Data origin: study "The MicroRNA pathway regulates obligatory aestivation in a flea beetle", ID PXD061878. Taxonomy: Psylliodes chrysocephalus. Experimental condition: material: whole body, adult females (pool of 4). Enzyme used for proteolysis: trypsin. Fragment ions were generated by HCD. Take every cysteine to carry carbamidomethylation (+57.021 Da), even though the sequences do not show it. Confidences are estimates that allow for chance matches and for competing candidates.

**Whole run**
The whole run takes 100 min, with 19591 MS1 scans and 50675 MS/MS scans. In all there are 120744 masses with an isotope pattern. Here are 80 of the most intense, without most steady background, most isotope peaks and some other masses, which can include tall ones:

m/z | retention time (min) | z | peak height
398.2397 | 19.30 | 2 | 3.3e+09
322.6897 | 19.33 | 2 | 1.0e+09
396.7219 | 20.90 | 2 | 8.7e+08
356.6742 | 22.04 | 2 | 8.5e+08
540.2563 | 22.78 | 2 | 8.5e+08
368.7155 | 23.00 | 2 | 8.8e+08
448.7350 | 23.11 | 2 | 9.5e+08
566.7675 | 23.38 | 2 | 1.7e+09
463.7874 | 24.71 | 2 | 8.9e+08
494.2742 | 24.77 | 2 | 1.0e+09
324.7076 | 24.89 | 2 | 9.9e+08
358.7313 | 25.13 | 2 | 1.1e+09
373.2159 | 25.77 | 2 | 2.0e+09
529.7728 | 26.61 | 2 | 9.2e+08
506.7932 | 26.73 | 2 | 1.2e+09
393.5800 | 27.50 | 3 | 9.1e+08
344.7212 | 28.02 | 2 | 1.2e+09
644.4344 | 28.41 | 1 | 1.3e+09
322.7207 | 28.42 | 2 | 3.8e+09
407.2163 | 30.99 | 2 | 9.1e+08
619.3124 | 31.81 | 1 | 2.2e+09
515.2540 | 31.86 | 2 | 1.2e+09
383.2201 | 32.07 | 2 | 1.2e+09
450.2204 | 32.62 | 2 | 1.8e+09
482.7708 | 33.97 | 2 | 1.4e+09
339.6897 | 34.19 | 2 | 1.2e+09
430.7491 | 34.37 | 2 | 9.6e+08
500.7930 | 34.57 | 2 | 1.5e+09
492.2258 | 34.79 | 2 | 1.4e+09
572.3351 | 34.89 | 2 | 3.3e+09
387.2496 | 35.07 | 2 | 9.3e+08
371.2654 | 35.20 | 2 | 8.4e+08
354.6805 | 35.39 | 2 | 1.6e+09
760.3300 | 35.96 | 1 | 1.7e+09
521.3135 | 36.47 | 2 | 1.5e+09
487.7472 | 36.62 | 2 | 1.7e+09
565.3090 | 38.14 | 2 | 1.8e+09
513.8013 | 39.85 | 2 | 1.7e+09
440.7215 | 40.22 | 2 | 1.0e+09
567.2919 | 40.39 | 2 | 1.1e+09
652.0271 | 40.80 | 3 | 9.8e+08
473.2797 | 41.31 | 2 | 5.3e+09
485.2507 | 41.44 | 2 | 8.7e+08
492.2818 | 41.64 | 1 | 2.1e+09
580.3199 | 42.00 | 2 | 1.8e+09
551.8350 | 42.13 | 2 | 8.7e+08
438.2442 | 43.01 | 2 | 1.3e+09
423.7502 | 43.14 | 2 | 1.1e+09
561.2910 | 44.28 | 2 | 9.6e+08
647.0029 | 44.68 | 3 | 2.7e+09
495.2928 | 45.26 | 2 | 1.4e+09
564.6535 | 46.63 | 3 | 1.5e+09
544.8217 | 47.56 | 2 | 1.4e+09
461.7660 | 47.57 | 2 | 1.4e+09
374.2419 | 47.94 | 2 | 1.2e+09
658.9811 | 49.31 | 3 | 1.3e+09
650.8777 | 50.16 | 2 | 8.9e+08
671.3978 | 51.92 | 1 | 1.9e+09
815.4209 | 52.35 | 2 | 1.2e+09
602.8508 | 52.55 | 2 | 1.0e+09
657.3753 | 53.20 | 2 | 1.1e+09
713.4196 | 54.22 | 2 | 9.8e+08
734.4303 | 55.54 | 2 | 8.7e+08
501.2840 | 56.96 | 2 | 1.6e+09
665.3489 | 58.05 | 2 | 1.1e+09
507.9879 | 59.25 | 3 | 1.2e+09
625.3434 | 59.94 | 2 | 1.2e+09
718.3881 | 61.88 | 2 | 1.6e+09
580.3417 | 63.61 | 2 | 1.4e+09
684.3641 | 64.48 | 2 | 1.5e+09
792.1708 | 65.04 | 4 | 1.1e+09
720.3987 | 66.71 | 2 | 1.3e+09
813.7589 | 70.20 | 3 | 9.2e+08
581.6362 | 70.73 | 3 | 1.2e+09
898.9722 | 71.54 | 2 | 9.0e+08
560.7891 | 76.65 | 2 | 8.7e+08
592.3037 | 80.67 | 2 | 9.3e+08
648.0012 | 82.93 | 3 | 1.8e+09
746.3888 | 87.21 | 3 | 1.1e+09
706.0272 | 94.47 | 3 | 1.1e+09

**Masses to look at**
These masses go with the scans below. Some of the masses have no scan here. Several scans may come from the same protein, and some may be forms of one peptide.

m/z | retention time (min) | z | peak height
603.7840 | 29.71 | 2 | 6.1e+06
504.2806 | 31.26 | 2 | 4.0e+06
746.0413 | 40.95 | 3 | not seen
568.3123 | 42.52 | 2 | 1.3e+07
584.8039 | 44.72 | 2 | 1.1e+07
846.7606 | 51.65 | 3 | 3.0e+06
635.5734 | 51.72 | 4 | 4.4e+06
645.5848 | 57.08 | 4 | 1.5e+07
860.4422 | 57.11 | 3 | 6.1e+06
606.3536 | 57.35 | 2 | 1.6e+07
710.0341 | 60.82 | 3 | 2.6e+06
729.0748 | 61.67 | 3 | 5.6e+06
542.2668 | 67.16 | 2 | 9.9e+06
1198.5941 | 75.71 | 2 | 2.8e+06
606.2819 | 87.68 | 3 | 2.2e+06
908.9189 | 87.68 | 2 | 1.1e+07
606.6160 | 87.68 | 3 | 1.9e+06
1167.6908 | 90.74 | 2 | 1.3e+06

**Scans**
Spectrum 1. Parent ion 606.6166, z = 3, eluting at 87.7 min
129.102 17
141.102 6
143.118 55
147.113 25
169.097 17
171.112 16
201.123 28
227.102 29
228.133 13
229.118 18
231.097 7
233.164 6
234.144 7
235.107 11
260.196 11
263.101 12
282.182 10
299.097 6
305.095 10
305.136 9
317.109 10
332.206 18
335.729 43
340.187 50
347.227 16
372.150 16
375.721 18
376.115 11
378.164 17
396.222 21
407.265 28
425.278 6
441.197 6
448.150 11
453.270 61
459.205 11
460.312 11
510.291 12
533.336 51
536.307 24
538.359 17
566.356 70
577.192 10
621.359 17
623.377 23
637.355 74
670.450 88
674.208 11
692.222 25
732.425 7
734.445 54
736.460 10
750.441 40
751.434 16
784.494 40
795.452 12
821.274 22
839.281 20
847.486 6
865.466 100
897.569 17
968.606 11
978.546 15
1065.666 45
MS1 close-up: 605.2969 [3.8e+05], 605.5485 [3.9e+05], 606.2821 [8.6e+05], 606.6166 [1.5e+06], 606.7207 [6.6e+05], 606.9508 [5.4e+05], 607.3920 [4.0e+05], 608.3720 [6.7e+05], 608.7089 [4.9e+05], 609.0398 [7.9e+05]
Labelled peaks:
  147.11 y1
  260.20 y2
  407.27 y3
  536.31 y4
  637.36 y5
  750.44 y6
  375.72 y6++
  865.47 y7
  978.55 y8
  317.11 b4
  448.15 b5
  577.19 b6
  692.22 b7
  839.28 b8
  129.10 y1-H2O
  732.43 y6-H2O
  299.10 b4-H2O
  674.21 b7-H2O
  821.27 b8-H2O
  376.12 internal DME
  378.16 internal TEF
  459.21 internal DLTE
Peptide: GGSDMEDFLDLTEFLK isolated at M+1 - firm
Protein: Beta-galactosidase (PSYICH_LOCUS10103, A0A9P0D495)

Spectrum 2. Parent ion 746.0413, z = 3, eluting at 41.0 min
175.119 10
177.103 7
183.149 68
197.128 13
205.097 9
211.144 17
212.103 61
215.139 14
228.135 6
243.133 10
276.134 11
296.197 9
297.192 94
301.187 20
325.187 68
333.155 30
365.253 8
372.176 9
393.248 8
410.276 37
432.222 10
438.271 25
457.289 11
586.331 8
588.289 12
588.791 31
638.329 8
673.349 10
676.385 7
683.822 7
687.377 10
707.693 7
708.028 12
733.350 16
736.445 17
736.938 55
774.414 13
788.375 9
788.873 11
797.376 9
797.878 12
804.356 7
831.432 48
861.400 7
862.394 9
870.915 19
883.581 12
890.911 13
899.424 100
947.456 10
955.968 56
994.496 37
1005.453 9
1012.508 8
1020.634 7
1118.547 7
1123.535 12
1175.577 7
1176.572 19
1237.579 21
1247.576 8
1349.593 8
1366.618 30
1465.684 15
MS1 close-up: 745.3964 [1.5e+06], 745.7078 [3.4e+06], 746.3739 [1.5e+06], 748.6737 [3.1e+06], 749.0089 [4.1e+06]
Labelled peaks:
  301.19 y3
  457.29 y4
  586.33 y5
  687.38 y6
  774.41 y7
  831.43 y8
  994.50 y9
  1123.54 y10
  1237.58 y11
  1366.62 y12
  683.82 y12++
  1465.68 y13
  733.35 y13++
  797.38 y14++
  870.92 y15++
  899.42 y16++
  955.97 y17++
  1012.51 y18++
  707.69 y19+++
  212.10 b3
  325.19 b4
  438.27 b5
  1349.59 y12-NH3
  788.38 y14-H2O++
  788.87 y14-NH3++
  862.39 y15-NH3++
  890.91 y16-NH3++
  947.46 y17-NH3++
  297.19 a4
  410.28 a5
  177.10 internal GF-CO
  183.15 internal PI-CO
  205.10 internal GF
  211.14 internal PI
  228.14 internal QV
  276.13 internal FQ
  333.16 internal GFQ
  432.22 internal GFQV
  708.03 y19+++ M+1
  797.88 y14++ M+1
Peptide: GGPIIGFQVENEYGSTERPGK isolated at M+1 - firm
Protein: Beta-galactosidase (PSYICH_LOCUS10103, A0A9P0D495)

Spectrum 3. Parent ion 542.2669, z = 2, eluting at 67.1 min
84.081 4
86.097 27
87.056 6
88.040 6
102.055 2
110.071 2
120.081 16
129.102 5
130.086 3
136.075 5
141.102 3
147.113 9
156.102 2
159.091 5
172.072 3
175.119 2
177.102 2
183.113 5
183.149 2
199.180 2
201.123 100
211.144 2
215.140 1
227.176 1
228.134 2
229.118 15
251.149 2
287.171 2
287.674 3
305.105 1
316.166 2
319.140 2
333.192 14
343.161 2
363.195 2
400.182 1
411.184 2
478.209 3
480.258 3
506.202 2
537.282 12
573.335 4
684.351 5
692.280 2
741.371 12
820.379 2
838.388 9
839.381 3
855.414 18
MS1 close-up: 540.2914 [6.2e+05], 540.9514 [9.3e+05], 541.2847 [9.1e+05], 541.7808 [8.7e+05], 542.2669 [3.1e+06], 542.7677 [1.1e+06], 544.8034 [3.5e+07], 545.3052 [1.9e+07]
Labelled peaks:
  147.11 y1
  333.19 y2
  480.26 y3
  537.28 y4
  684.35 y5
  741.37 y6
  855.41 y7
  229.12 b2
  343.16 b3
  400.18 b4
  129.10 y1-H2O
  130.09 y1-NH3
  316.17 y2-NH3
  838.39 y7-NH3
  88.04 a1
  201.12 a2
  172.07 internal NG
  228.13 internal LN
  319.14 internal NGF
  84.08 imm K-NH3
  86.10 imm L/I
  87.06 imm N
  120.08 imm F
  159.09 imm W
Peptide: DLNGFGFWK - firm
Protein: Beta-galactosidase (PSYICH_LOCUS10103, A0A9P0D495)

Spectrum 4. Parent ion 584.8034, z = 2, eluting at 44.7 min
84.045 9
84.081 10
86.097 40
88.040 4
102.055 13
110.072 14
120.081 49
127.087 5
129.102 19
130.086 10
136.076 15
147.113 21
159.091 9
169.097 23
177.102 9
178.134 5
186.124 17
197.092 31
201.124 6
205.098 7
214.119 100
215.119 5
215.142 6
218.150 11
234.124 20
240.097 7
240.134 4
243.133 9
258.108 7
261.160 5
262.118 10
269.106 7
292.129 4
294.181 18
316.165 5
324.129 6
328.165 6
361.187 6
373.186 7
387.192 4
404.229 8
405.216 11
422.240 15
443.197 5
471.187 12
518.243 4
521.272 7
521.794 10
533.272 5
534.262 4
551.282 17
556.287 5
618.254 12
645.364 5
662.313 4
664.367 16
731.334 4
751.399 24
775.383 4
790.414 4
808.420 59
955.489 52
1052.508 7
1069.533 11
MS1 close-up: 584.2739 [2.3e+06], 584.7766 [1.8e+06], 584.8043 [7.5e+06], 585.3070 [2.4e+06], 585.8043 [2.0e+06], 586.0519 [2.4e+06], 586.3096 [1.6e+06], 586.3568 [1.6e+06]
Labelled peaks:
  147.11 y1
  294.18 y2
  422.24 y3
  551.28 y4
  664.37 y5
  751.40 y6
  808.42 y7
  955.49 y8
  1069.53 y9
  214.12 b2
  361.19 b3
  129.10 y1-H2O
  130.09 y1-NH3
  404.23 y3-H2O
  405.22 y3-NH3
  533.27 y4-H2O
  790.41 y7-H2O
  1052.51 y9-NH3
  197.09 b2-NH3
  186.12 a2
  177.10 internal FG-CO
  201.12 internal SL
  205.10 internal FG
  234.12 internal NF-CO
  240.10 internal EQ-H2O
  243.13 internal LE
  258.11 internal EQ
  262.12 internal NF
  292.13 internal FGS
  84.05 imm E-H2O
  84.08 imm K-NH3
  86.10 imm L/I
  102.06 imm E
  120.08 imm F
Peptide: VNFGSLEQFK - firm
Protein: Beta-galactosidase (PSYICH_LOCUS10103, A0A9P0D495)

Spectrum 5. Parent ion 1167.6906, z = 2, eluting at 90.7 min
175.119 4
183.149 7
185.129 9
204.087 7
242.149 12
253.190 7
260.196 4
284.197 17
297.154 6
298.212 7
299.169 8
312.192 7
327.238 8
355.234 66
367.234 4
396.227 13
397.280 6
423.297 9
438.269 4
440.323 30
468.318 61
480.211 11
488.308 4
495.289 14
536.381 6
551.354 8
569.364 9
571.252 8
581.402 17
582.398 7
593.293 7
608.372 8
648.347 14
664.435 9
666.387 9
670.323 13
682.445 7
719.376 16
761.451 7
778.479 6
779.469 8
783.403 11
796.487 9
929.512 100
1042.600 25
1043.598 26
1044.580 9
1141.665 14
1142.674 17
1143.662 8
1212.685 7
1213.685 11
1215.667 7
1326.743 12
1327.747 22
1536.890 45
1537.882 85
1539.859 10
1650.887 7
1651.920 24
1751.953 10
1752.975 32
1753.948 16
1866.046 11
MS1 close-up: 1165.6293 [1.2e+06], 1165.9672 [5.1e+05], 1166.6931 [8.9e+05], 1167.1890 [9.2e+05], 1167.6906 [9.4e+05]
Labelled peaks:
  260.20 y2
  488.31 y4
  719.38 y6
  929.51 y8
  1042.60 y9
  1141.67 y10
  1326.74 y12
  1536.89 y14
  1751.95 y16
  185.13 b2
  298.21 b3
  355.23 b4
  468.32 b5
  581.40 b6
  682.45 b7
  796.49 b8
  664.44 b7-H2O
  778.48 b8-H2O
  779.47 b8-NH3
  327.24 a4
  440.32 a5
  284.20 internal LIG
  299.17 internal INA
  396.23 internal PINA
  397.28 internal LIGI
  423.30 internal VIPI
  495.29 internal PINAV
  571.25 internal PIACE
  608.37 internal PINAVI
  670.32 internal PIACEV
  1043.60 y9 M+1
  1142.67 y10 M+1
  1327.75 y12 M+1
  1537.88 y14 M+1
Peptide: ALIGIITNPINAVIPIACEVLK isolated at M+2 - fair / ALIGIITNPIN(+0.98)AVIPIACEVLK isolated at M+1 - speculative
Protein: Malate dehydrogenase, mitochondrial (PSYICH_LOCUS11375, A0A9P0D411)

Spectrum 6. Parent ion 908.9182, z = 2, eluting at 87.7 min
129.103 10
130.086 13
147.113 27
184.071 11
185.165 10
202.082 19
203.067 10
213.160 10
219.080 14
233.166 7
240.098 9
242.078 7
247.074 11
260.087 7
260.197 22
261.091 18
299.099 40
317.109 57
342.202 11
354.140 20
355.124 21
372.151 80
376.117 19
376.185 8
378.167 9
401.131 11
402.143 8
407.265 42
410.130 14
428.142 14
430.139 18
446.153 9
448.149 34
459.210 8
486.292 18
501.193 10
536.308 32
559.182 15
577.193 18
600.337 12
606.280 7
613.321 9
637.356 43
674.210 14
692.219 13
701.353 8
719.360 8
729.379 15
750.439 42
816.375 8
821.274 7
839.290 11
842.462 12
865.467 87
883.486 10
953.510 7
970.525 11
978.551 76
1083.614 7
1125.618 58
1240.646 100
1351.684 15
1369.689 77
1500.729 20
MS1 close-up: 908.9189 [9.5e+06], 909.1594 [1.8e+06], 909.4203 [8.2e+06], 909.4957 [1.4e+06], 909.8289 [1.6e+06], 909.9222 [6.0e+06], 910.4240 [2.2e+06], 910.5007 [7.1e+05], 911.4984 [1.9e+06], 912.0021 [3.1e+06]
Labelled peaks:
  147.11 y1
  260.20 y2
  407.27 y3
  536.31 y4
  637.36 y5
  750.44 y6
  865.47 y7
  978.55 y8
  1125.62 y9
  1240.65 y10
  1369.69 y11
  1500.73 y12
  202.08 b3
  317.11 b4
  448.15 b5
  577.19 b6
  692.22 b7
  839.29 b8
  129.10 y1-H2O
  130.09 y1-NH3
  1351.68 y11-H2O
  184.07 b3-H2O
  299.10 b4-H2O
  430.14 b5-H2O
  559.18 b6-H2O
  674.21 b7-H2O
  821.27 b8-H2O
  203.07 internal SD
  219.08 internal DM-CO
  242.08 internal GSD-H2O
  247.07 internal DM
  260.09 internal GSD
  261.09 internal ME
  342.20 internal LDL
  376.12 internal DME
  376.19 internal DFL
  378.17 internal TEF
  459.21 internal DLTE
Peptide: GGSDMEDFLDLTEFLK - firm
Protein: Beta-galactosidase (PSYICH_LOCUS10103, A0A9P0D495)

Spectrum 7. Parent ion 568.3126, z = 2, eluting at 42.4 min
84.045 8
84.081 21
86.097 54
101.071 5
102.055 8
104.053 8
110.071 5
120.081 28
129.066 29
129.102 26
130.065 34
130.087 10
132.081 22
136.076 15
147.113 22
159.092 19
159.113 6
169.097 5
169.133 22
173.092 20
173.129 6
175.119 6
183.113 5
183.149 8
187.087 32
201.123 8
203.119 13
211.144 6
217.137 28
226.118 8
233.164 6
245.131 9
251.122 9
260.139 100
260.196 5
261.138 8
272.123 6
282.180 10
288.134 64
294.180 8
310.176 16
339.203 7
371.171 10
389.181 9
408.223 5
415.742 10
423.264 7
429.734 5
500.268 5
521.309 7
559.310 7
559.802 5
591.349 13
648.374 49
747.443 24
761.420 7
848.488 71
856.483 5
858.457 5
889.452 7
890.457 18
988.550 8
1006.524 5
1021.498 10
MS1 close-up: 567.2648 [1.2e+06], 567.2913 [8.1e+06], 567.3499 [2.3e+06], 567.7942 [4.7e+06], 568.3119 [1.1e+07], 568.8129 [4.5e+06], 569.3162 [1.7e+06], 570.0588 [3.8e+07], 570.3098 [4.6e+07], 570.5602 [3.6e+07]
Labelled peaks:
  147.11 y1
  310.18 y2
  423.26 y3
  591.35 y5
  648.37 y6
  747.44 y7
  848.49 y8
  288.13 b2
  389.18 b3
  129.10 y1-H2O
  130.09 y1-NH3
  415.74 y8-H2O++
  371.17 b3-H2O
  260.14 a2
  559.31 precursor-H2O++
  559.80 precursor-NH3++
  169.10 internal PA
  173.13 internal TV-CO
  183.11 internal TV-H2O
  201.12 internal TV
  226.12 internal GPA
  282.18 internal PAL
  339.20 internal GPAL
  84.08 imm K-NH3
  86.10 imm L/I
  136.08 imm Y
  159.09 imm W
Peptide: TWTVGPALYK - firm
Protein: Beta-galactosidase (PSYICH_LOCUS10103, A0A9P0D495)

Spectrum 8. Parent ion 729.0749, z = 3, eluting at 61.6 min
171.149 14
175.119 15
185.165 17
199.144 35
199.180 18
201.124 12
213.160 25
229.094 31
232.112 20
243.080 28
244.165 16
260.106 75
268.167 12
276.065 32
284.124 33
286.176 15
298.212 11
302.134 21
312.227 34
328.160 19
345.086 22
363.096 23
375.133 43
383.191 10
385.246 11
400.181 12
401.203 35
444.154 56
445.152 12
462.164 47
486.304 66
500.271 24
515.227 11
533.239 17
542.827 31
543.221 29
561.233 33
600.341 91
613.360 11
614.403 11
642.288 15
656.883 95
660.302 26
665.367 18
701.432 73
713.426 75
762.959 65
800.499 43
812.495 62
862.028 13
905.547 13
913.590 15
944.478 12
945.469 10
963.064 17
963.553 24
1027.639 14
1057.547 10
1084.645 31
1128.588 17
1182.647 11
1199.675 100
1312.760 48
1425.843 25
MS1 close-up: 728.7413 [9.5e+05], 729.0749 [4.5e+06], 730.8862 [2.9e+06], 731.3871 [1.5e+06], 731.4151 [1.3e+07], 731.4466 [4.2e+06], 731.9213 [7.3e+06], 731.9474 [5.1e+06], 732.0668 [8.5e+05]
Labelled peaks:
  175.12 y1
  486.30 y4
  614.40 y5
  701.43 y6
  800.50 y7
  913.59 y8
  1084.65 y10
  542.83 y10++
  1199.68 y11
  600.34 y11++
  1312.76 y12
  656.88 y12++
  1425.84 y13
  713.43 y13++
  762.96 y14++
  812.50 y15++
  862.03 y16++
  905.55 y17++
  963.06 y18++
  260.11 b2
  375.13 b3
  462.16 b4
  561.23 b5
  660.30 b6
  1182.65 y11-NH3
  444.15 b4-H2O
  543.22 b5-H2O
  642.29 b6-H2O
  232.11 a2
  533.24 a5
  171.15 internal VV-CO
  185.17 internal VL-CO
  199.14 internal VV
  213.16 internal VL
  268.17 internal SVV-H2O
  276.07 internal CD
  284.12 internal DSV-H2O
  286.18 internal SVV
  298.21 internal VVV
  302.13 internal DSV
  312.23 internal VVL
  345.09 internal CDS-H2O
  363.10 internal CDS
  385.25 internal SVVV
  400.18 internal LN(+0.98)GN
  401.20 internal DSVV
Peptide: VCDSVVVLLN(+0.98)GNLVSKPLTR isolated at M+1 - good
Protein: Beta-galactosidase (PSYICH_LOCUS10103, A0A9P0D495)

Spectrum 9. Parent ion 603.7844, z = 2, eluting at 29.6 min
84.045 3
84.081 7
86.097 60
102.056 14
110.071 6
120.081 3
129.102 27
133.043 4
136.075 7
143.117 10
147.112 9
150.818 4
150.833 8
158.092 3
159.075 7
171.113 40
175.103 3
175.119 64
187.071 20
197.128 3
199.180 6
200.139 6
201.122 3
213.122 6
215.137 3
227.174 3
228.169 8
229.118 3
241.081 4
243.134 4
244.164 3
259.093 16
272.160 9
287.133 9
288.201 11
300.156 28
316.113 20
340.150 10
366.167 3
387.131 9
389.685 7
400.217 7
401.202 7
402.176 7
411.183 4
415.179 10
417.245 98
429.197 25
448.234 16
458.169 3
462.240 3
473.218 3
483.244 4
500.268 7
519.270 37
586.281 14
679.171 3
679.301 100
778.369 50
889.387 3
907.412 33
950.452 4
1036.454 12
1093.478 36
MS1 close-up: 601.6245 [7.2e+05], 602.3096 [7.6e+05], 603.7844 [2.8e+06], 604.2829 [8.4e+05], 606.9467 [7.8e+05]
Labelled peaks:
  175.12 y1
  288.20 y2
  448.23 y3
  519.27 y4
  679.30 y5
  340.15 y5++
  778.37 y6
  389.69 y6++
  907.41 y7
  1036.45 y8
  1093.48 y9
  171.11 b2
  300.16 b3
  429.20 b4
  158.09 y1-NH3
  411.18 b4-H2O
  143.12 a2
  272.16 a3
  401.20 a4
  159.08 internal GE-CO
  187.07 internal GE
  201.12 internal EV-CO
  229.12 internal EV
  241.08 internal EE-H2O
  259.09 internal EE
  316.11 internal GEE
  415.18 internal GEEV
  84.05 imm E-H2O
  86.10 imm L/I
  102.06 imm E
  133.04 imm C(cam)
Peptide: LGEEVCACLR - firm
Protein: Medium-chain acyl-CoA ligase ACSF2, mitochondrial (PSYICH_LOCUS2511, A0A9P0CKV7)

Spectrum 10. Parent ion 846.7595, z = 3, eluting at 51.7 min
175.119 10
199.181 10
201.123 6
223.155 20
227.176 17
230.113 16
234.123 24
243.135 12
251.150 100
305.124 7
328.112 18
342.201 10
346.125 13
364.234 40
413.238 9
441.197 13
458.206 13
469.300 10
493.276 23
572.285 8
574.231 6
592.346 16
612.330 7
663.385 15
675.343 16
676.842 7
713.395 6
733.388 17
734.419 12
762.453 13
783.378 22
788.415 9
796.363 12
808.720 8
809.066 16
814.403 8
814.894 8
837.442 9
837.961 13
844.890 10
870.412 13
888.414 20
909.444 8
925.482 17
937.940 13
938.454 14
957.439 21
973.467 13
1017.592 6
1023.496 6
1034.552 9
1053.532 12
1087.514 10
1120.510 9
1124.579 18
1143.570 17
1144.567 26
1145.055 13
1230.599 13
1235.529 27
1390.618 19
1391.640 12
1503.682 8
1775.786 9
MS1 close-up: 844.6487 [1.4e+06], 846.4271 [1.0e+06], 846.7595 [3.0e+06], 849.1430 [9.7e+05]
Labelled peaks:
  796.36 y6
  909.44 y7
  1143.57 y9
  572.29 y9++
  1230.60 y10
  1390.62 y11
  1503.68 y12
  844.89 y15++
  1775.79 y16
  888.41 y16++
  937.94 y17++
  973.47 y18++
  1087.51 y20++
  251.15 b2
  364.23 b3
  493.28 b4
  592.35 b5
  663.39 b6
  762.45 b7
  1034.55 b11
  223.16 a2
  243.14 internal LE
  342.20 internal LEV
  413.24 internal LEVA
  458.21 internal ICSP
  1144.57 y9 M+1
Peptide: LHLEVAVSGGAICSPHLFENMQK isolated at M+1 - firm
Protein: Medium-chain acyl-CoA ligase ACSF2, mitochondrial (PSYICH_LOCUS2511, A0A9P0CKV7)

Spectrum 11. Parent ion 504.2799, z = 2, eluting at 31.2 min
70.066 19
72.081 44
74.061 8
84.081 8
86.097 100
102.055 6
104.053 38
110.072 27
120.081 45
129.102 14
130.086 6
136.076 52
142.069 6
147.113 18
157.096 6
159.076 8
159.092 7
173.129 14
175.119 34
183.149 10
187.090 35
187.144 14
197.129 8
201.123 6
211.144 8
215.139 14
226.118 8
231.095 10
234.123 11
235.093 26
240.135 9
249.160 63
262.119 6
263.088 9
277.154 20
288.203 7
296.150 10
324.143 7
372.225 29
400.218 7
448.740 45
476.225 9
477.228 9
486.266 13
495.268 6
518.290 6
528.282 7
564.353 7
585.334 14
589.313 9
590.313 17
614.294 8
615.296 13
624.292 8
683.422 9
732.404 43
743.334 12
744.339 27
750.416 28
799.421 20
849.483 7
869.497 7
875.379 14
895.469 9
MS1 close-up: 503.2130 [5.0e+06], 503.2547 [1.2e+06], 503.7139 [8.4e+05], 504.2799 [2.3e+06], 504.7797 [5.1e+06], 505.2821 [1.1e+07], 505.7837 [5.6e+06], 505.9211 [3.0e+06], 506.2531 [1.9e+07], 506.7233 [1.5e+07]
Labelled peaks:
  175.12 y1
  288.20 y2
  564.35 y4
  750.42 y6
  849.48 y7
  159.08 b2
  732.40 y6-H2O
  240.14 b3-H2O
  72.08 imm V
  74.06 imm T
  86.10 imm L/I
  102.06 imm E
  136.08 imm Y
Peptide: GTVGELYIR - good / GTVGELYLR - speculative
Protein: Medium-chain acyl-CoA ligase ACSF2, mitochondrial (PSYICH_LOCUS2511, A0A9P0CKV7)
Likely also present: LYFVNPQK, charge 2, m/z 504.78; its peaks: y1 147.11, b2 277.15, y3 372.23, y4 486.27, y5 585.33, y7 895.47

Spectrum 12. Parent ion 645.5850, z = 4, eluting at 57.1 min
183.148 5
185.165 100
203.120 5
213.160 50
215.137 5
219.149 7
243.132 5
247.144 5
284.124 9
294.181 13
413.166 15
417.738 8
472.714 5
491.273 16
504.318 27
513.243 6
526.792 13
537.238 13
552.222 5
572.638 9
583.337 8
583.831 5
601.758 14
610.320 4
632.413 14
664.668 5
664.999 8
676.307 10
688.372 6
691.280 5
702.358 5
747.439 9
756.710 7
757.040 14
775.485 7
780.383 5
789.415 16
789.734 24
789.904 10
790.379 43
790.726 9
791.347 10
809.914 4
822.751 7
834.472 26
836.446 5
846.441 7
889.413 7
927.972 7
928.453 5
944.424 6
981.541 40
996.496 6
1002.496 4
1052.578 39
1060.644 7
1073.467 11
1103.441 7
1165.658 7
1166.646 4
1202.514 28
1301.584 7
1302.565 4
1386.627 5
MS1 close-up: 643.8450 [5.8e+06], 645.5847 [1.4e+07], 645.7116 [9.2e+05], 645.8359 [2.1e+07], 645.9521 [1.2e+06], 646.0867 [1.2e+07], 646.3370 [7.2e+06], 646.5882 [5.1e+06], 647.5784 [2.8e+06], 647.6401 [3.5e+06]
Labelled peaks:
  294.18 y2
  504.32 y4
  632.41 y5
  747.44 y6
  834.47 y7
  417.74 y7++
  981.54 y8
  491.27 y8++
  1052.58 y9
  526.79 y9++
  1165.66 y10
  583.34 y10++
  789.42 y14++
  846.44 y15++
  927.97 y16++
  996.50 y17++
  664.67 y17+++
  756.71 y19+++
  789.73 y20+++
  822.75 y21+++
  213.16 b2
  1002.50 b8
  185.17 a2
  215.14 internal EI-CO
  219.15 internal VF-CO
  243.13 internal EI
  247.14 internal VF
  284.12 internal PGE
  413.17 internal PGEE
  513.24 internal VFEH
  665.00 y17+++ M+1
  757.04 y19+++ M+1
Peptide: IVVFEHYNPGEEIAFSDKPIFK - firm
Protein: Beta-galactosidase (PSYICH_LOCUS10103, A0A9P0D495)

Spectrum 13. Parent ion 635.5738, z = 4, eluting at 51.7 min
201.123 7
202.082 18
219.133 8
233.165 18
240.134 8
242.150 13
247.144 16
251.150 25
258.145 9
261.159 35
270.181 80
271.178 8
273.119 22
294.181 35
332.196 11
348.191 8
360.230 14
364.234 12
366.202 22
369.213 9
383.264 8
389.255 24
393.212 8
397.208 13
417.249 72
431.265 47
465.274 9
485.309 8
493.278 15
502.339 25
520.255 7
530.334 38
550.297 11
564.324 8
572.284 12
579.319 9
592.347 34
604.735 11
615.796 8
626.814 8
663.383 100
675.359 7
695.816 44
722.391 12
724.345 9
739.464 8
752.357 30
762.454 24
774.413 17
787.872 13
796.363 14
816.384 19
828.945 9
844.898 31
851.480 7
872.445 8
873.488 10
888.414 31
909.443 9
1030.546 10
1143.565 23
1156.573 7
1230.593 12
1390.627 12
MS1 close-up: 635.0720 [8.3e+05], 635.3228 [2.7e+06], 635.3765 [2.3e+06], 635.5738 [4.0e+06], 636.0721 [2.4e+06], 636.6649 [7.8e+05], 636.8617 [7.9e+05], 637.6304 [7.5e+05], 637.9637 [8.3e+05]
Labelled peaks:
  520.26 y4
  796.36 y6
  909.44 y7
  1143.57 y9
  572.28 y9++
  1230.59 y10
  615.80 y10++
  1390.63 y11
  695.82 y11++
  752.36 y12++
  787.87 y13++
  816.38 y14++
  844.90 y15++
  888.41 y16++
  251.15 b2
  364.23 b3
  493.28 b4
  247.14 b4++
  592.35 b5
  663.38 b6
  332.20 b6++
  762.45 b7
  258.15 y2-NH3
  202.08 internal SGG
  233.17 internal LF-CO
  242.15 internal GAI
  261.16 internal LF
  270.18 internal VAV
  273.12 internal SGGA
Peptide: LHLEVAVSGGAICSPHLFENMQK isolated at M+2 - firm
Protein: Medium-chain acyl-CoA ligase ACSF2, mitochondrial (PSYICH_LOCUS2511, A0A9P0CKV7)

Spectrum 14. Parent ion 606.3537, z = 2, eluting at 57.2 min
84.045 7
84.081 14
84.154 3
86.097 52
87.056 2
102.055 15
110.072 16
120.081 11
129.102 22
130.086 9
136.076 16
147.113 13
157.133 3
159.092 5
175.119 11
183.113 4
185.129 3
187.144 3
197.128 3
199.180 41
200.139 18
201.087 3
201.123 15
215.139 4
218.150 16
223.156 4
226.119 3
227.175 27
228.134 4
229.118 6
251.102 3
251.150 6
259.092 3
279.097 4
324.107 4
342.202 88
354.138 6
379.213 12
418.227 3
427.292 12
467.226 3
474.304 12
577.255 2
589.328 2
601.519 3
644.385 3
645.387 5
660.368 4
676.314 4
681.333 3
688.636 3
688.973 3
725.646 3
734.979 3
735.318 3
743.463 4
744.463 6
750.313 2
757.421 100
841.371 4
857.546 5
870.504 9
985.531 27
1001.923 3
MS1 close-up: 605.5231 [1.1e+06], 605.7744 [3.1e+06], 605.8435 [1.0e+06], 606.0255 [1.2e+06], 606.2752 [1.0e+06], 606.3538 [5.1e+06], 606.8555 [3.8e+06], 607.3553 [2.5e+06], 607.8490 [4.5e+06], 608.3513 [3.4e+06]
Labelled peaks:
  175.12 y1
  474.30 y4
  589.33 y5
  660.37 y6
  757.42 y7
  379.21 y7++
  870.50 y8
  985.53 y9
  227.18 b2
  342.20 b3
  199.18 a2
  201.12 internal LD-CO
  229.12 internal LD
  86.10 imm L/I
Peptide: LLDIPADSVLR - firm
Protein: Beta-galactosidase (PSYICH_LOCUS10103, A0A9P0D495)

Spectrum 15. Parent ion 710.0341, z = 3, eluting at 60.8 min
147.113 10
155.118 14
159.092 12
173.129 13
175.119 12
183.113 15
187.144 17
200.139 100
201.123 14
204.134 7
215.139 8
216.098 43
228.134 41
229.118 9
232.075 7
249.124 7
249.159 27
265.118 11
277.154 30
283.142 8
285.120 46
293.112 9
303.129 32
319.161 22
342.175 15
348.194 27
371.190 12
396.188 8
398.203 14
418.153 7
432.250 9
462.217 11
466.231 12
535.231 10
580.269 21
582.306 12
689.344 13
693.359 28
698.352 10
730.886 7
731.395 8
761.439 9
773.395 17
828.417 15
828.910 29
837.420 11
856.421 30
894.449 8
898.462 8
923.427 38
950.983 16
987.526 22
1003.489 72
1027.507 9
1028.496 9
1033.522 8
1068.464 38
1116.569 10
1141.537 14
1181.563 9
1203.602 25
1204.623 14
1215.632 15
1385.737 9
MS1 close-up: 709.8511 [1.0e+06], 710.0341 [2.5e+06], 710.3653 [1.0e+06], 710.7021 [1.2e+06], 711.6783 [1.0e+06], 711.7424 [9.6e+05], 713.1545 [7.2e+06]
Labelled peaks:
  147.11 y1
  319.16 y3
  432.25 y4
  987.53 y9
  1215.63 y11
  1385.74 y13
  773.40 y14++
  837.42 y15++
  950.98 y17++
  228.13 b2
  342.18 b3
  828.42 y15-H2O++
  828.91 y15-NH3++
  1181.56 b11-NH3
  200.14 a2
Peptide: NINIQCGIEVGHTFLLGDK - firm
Protein: Probable proline--tRNA ligase, mitochondrial (PSYICH_LOCUS13492, A0A9P0GLF3)
Likely also present: TNSIFYLNFDGK, charge 2, m/z 709.85; its peaks: y2 204.13, b2 216.10, b3 303.13, y4 466.23, y5 580.27, y6 693.36, y7 856.42, y8 1003.49, y9 1116.57, y10 1203.60

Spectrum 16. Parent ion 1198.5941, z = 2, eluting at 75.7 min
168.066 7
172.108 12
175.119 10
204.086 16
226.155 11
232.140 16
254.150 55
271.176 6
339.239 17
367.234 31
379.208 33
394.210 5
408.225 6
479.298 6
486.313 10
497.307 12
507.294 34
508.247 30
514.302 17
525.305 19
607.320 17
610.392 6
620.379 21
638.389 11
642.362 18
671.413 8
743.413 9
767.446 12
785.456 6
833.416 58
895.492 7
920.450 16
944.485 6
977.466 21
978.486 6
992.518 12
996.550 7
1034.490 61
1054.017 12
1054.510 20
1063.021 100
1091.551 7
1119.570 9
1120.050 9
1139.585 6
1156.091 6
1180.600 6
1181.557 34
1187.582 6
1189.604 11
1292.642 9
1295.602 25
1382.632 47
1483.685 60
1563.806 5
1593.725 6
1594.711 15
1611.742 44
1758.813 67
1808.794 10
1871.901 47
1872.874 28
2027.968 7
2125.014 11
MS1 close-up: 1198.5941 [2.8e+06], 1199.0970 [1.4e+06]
Labelled peaks:
  175.12 y1
  232.14 y2
  379.21 y3
  508.25 y4
  607.32 y5
  833.42 y7
  920.45 y8
  977.47 y9
  1034.49 y10
  1181.56 y11
  1295.60 y12
  1382.63 y13
  1483.69 y14
  1611.74 y15
  1758.81 y16
  1871.90 y17
  2027.97 y19
  2125.01 y20
  1063.02 y20++
  1119.57 y21++
  525.31 b6
  638.39 b7
  785.46 b8
  1593.73 y15-H2O
  1594.71 y15-NH3
  1054.02 y20-H2O++
  1054.51 y20-NH3++
  254.15 b3-H2O
  408.23 b5-H2O
  507.29 b6-H2O
  620.38 b7-H2O
  767.45 b8-H2O
  996.55 b10-H2O
  497.31 a6
  610.39 a7
  1189.60 precursor-H2O++
  367.23 internal LPGV
  514.30 internal PGVLF
  642.36 internal PGVLFQ
Peptide: GTLPGVLFQTSNFGGSPEVEFGR - firm
Protein: Beta-galactosidase (PSYICH_LOCUS10103, A0A9P0D495)

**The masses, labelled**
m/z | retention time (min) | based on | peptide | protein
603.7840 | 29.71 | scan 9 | LGEEVCACLR | Medium-chain acyl-CoA ligase ACSF2, mitochondrial (A0A9P0CKV7)
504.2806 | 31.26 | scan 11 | GTVGELYIR | Medium-chain acyl-CoA ligase ACSF2, mitochondrial (A0A9P0CKV7)
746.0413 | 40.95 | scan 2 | GGPIIGFQVENEYGSTERPGK isolated at M+1 | Beta-galactosidase (A0A9P0D495)
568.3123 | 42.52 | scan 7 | TWTVGPALYK | Beta-galactosidase (A0A9P0D495)
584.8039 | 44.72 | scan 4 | VNFGSLEQFK | Beta-galactosidase (A0A9P0D495)
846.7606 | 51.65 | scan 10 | LHLEVAVSGGAICSPHLFENMQK isolated at M+1 | Medium-chain acyl-CoA ligase ACSF2, mitochondrial (A0A9P0CKV7)
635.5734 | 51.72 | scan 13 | LHLEVAVSGGAICSPHLFENMQK isolated at M+2 | Medium-chain acyl-CoA ligase ACSF2, mitochondrial (A0A9P0CKV7)
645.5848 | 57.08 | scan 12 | IVVFEHYNPGEEIAFSDKPIFK | Beta-galactosidase (A0A9P0D495)
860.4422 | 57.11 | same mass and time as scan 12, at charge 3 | IVVFEHYNPGEEIAFSDKPIFK | Beta-galactosidase (A0A9P0D495)
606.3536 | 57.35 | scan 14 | LLDIPADSVLR | Beta-galactosidase (A0A9P0D495)
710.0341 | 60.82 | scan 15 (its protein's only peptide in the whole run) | NINIQCGIEVGHTFLLGDK | Probable proline--tRNA ligase, mitochondrial (A0A9P0GLF3) (rests on one peptide)
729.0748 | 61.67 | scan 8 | VCDSVVVLLN(+0.98)GNLVSKPLTR isolated at M+1 | Beta-galactosidase (A0A9P0D495)
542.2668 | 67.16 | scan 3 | DLNGFGFWK | Beta-galactosidase (A0A9P0D495)
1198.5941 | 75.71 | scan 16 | GTLPGVLFQTSNFGGSPEVEFGR | Beta-galactosidase (A0A9P0D495)
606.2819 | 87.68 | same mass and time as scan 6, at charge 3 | GGSDMEDFLDLTEFLK | Beta-galactosidase (A0A9P0D495)
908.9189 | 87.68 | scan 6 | GGSDMEDFLDLTEFLK | Beta-galactosidase (A0A9P0D495)
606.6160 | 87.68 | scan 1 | GGSDMEDFLDLTEFLK isolated at M+1 | Beta-galactosidase (A0A9P0D495)
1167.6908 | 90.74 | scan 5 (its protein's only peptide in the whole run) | ALIGIITNPINAVIPIACEVLK isolated at M+2 (uncertain) | Malate dehydrogenase, mitochondrial (A0A9P0D411) (rests on one peptide)

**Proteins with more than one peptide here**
- Scans 1, 2, 3, 4, 6, 7, 8, 12, 14 and 16: 9 peptides of Beta-galactosidase (PSYICH_LOCUS10103, A0A9P0D495). These scans cover residues 91-106, 174-194, 231-253, 434-444, 449-468, 471-479, 507-516, 560-569 and 625-646 of its 652 residues.
- Scans 9, 10, 11 and 13: 3 peptides of Medium-chain acyl-CoA ligase ACSF2, mitochondrial (PSYICH_LOCUS2511, A0A9P0CKV7). These scans cover residues 116-138, 196-204 and 288-297 of its 352 residues.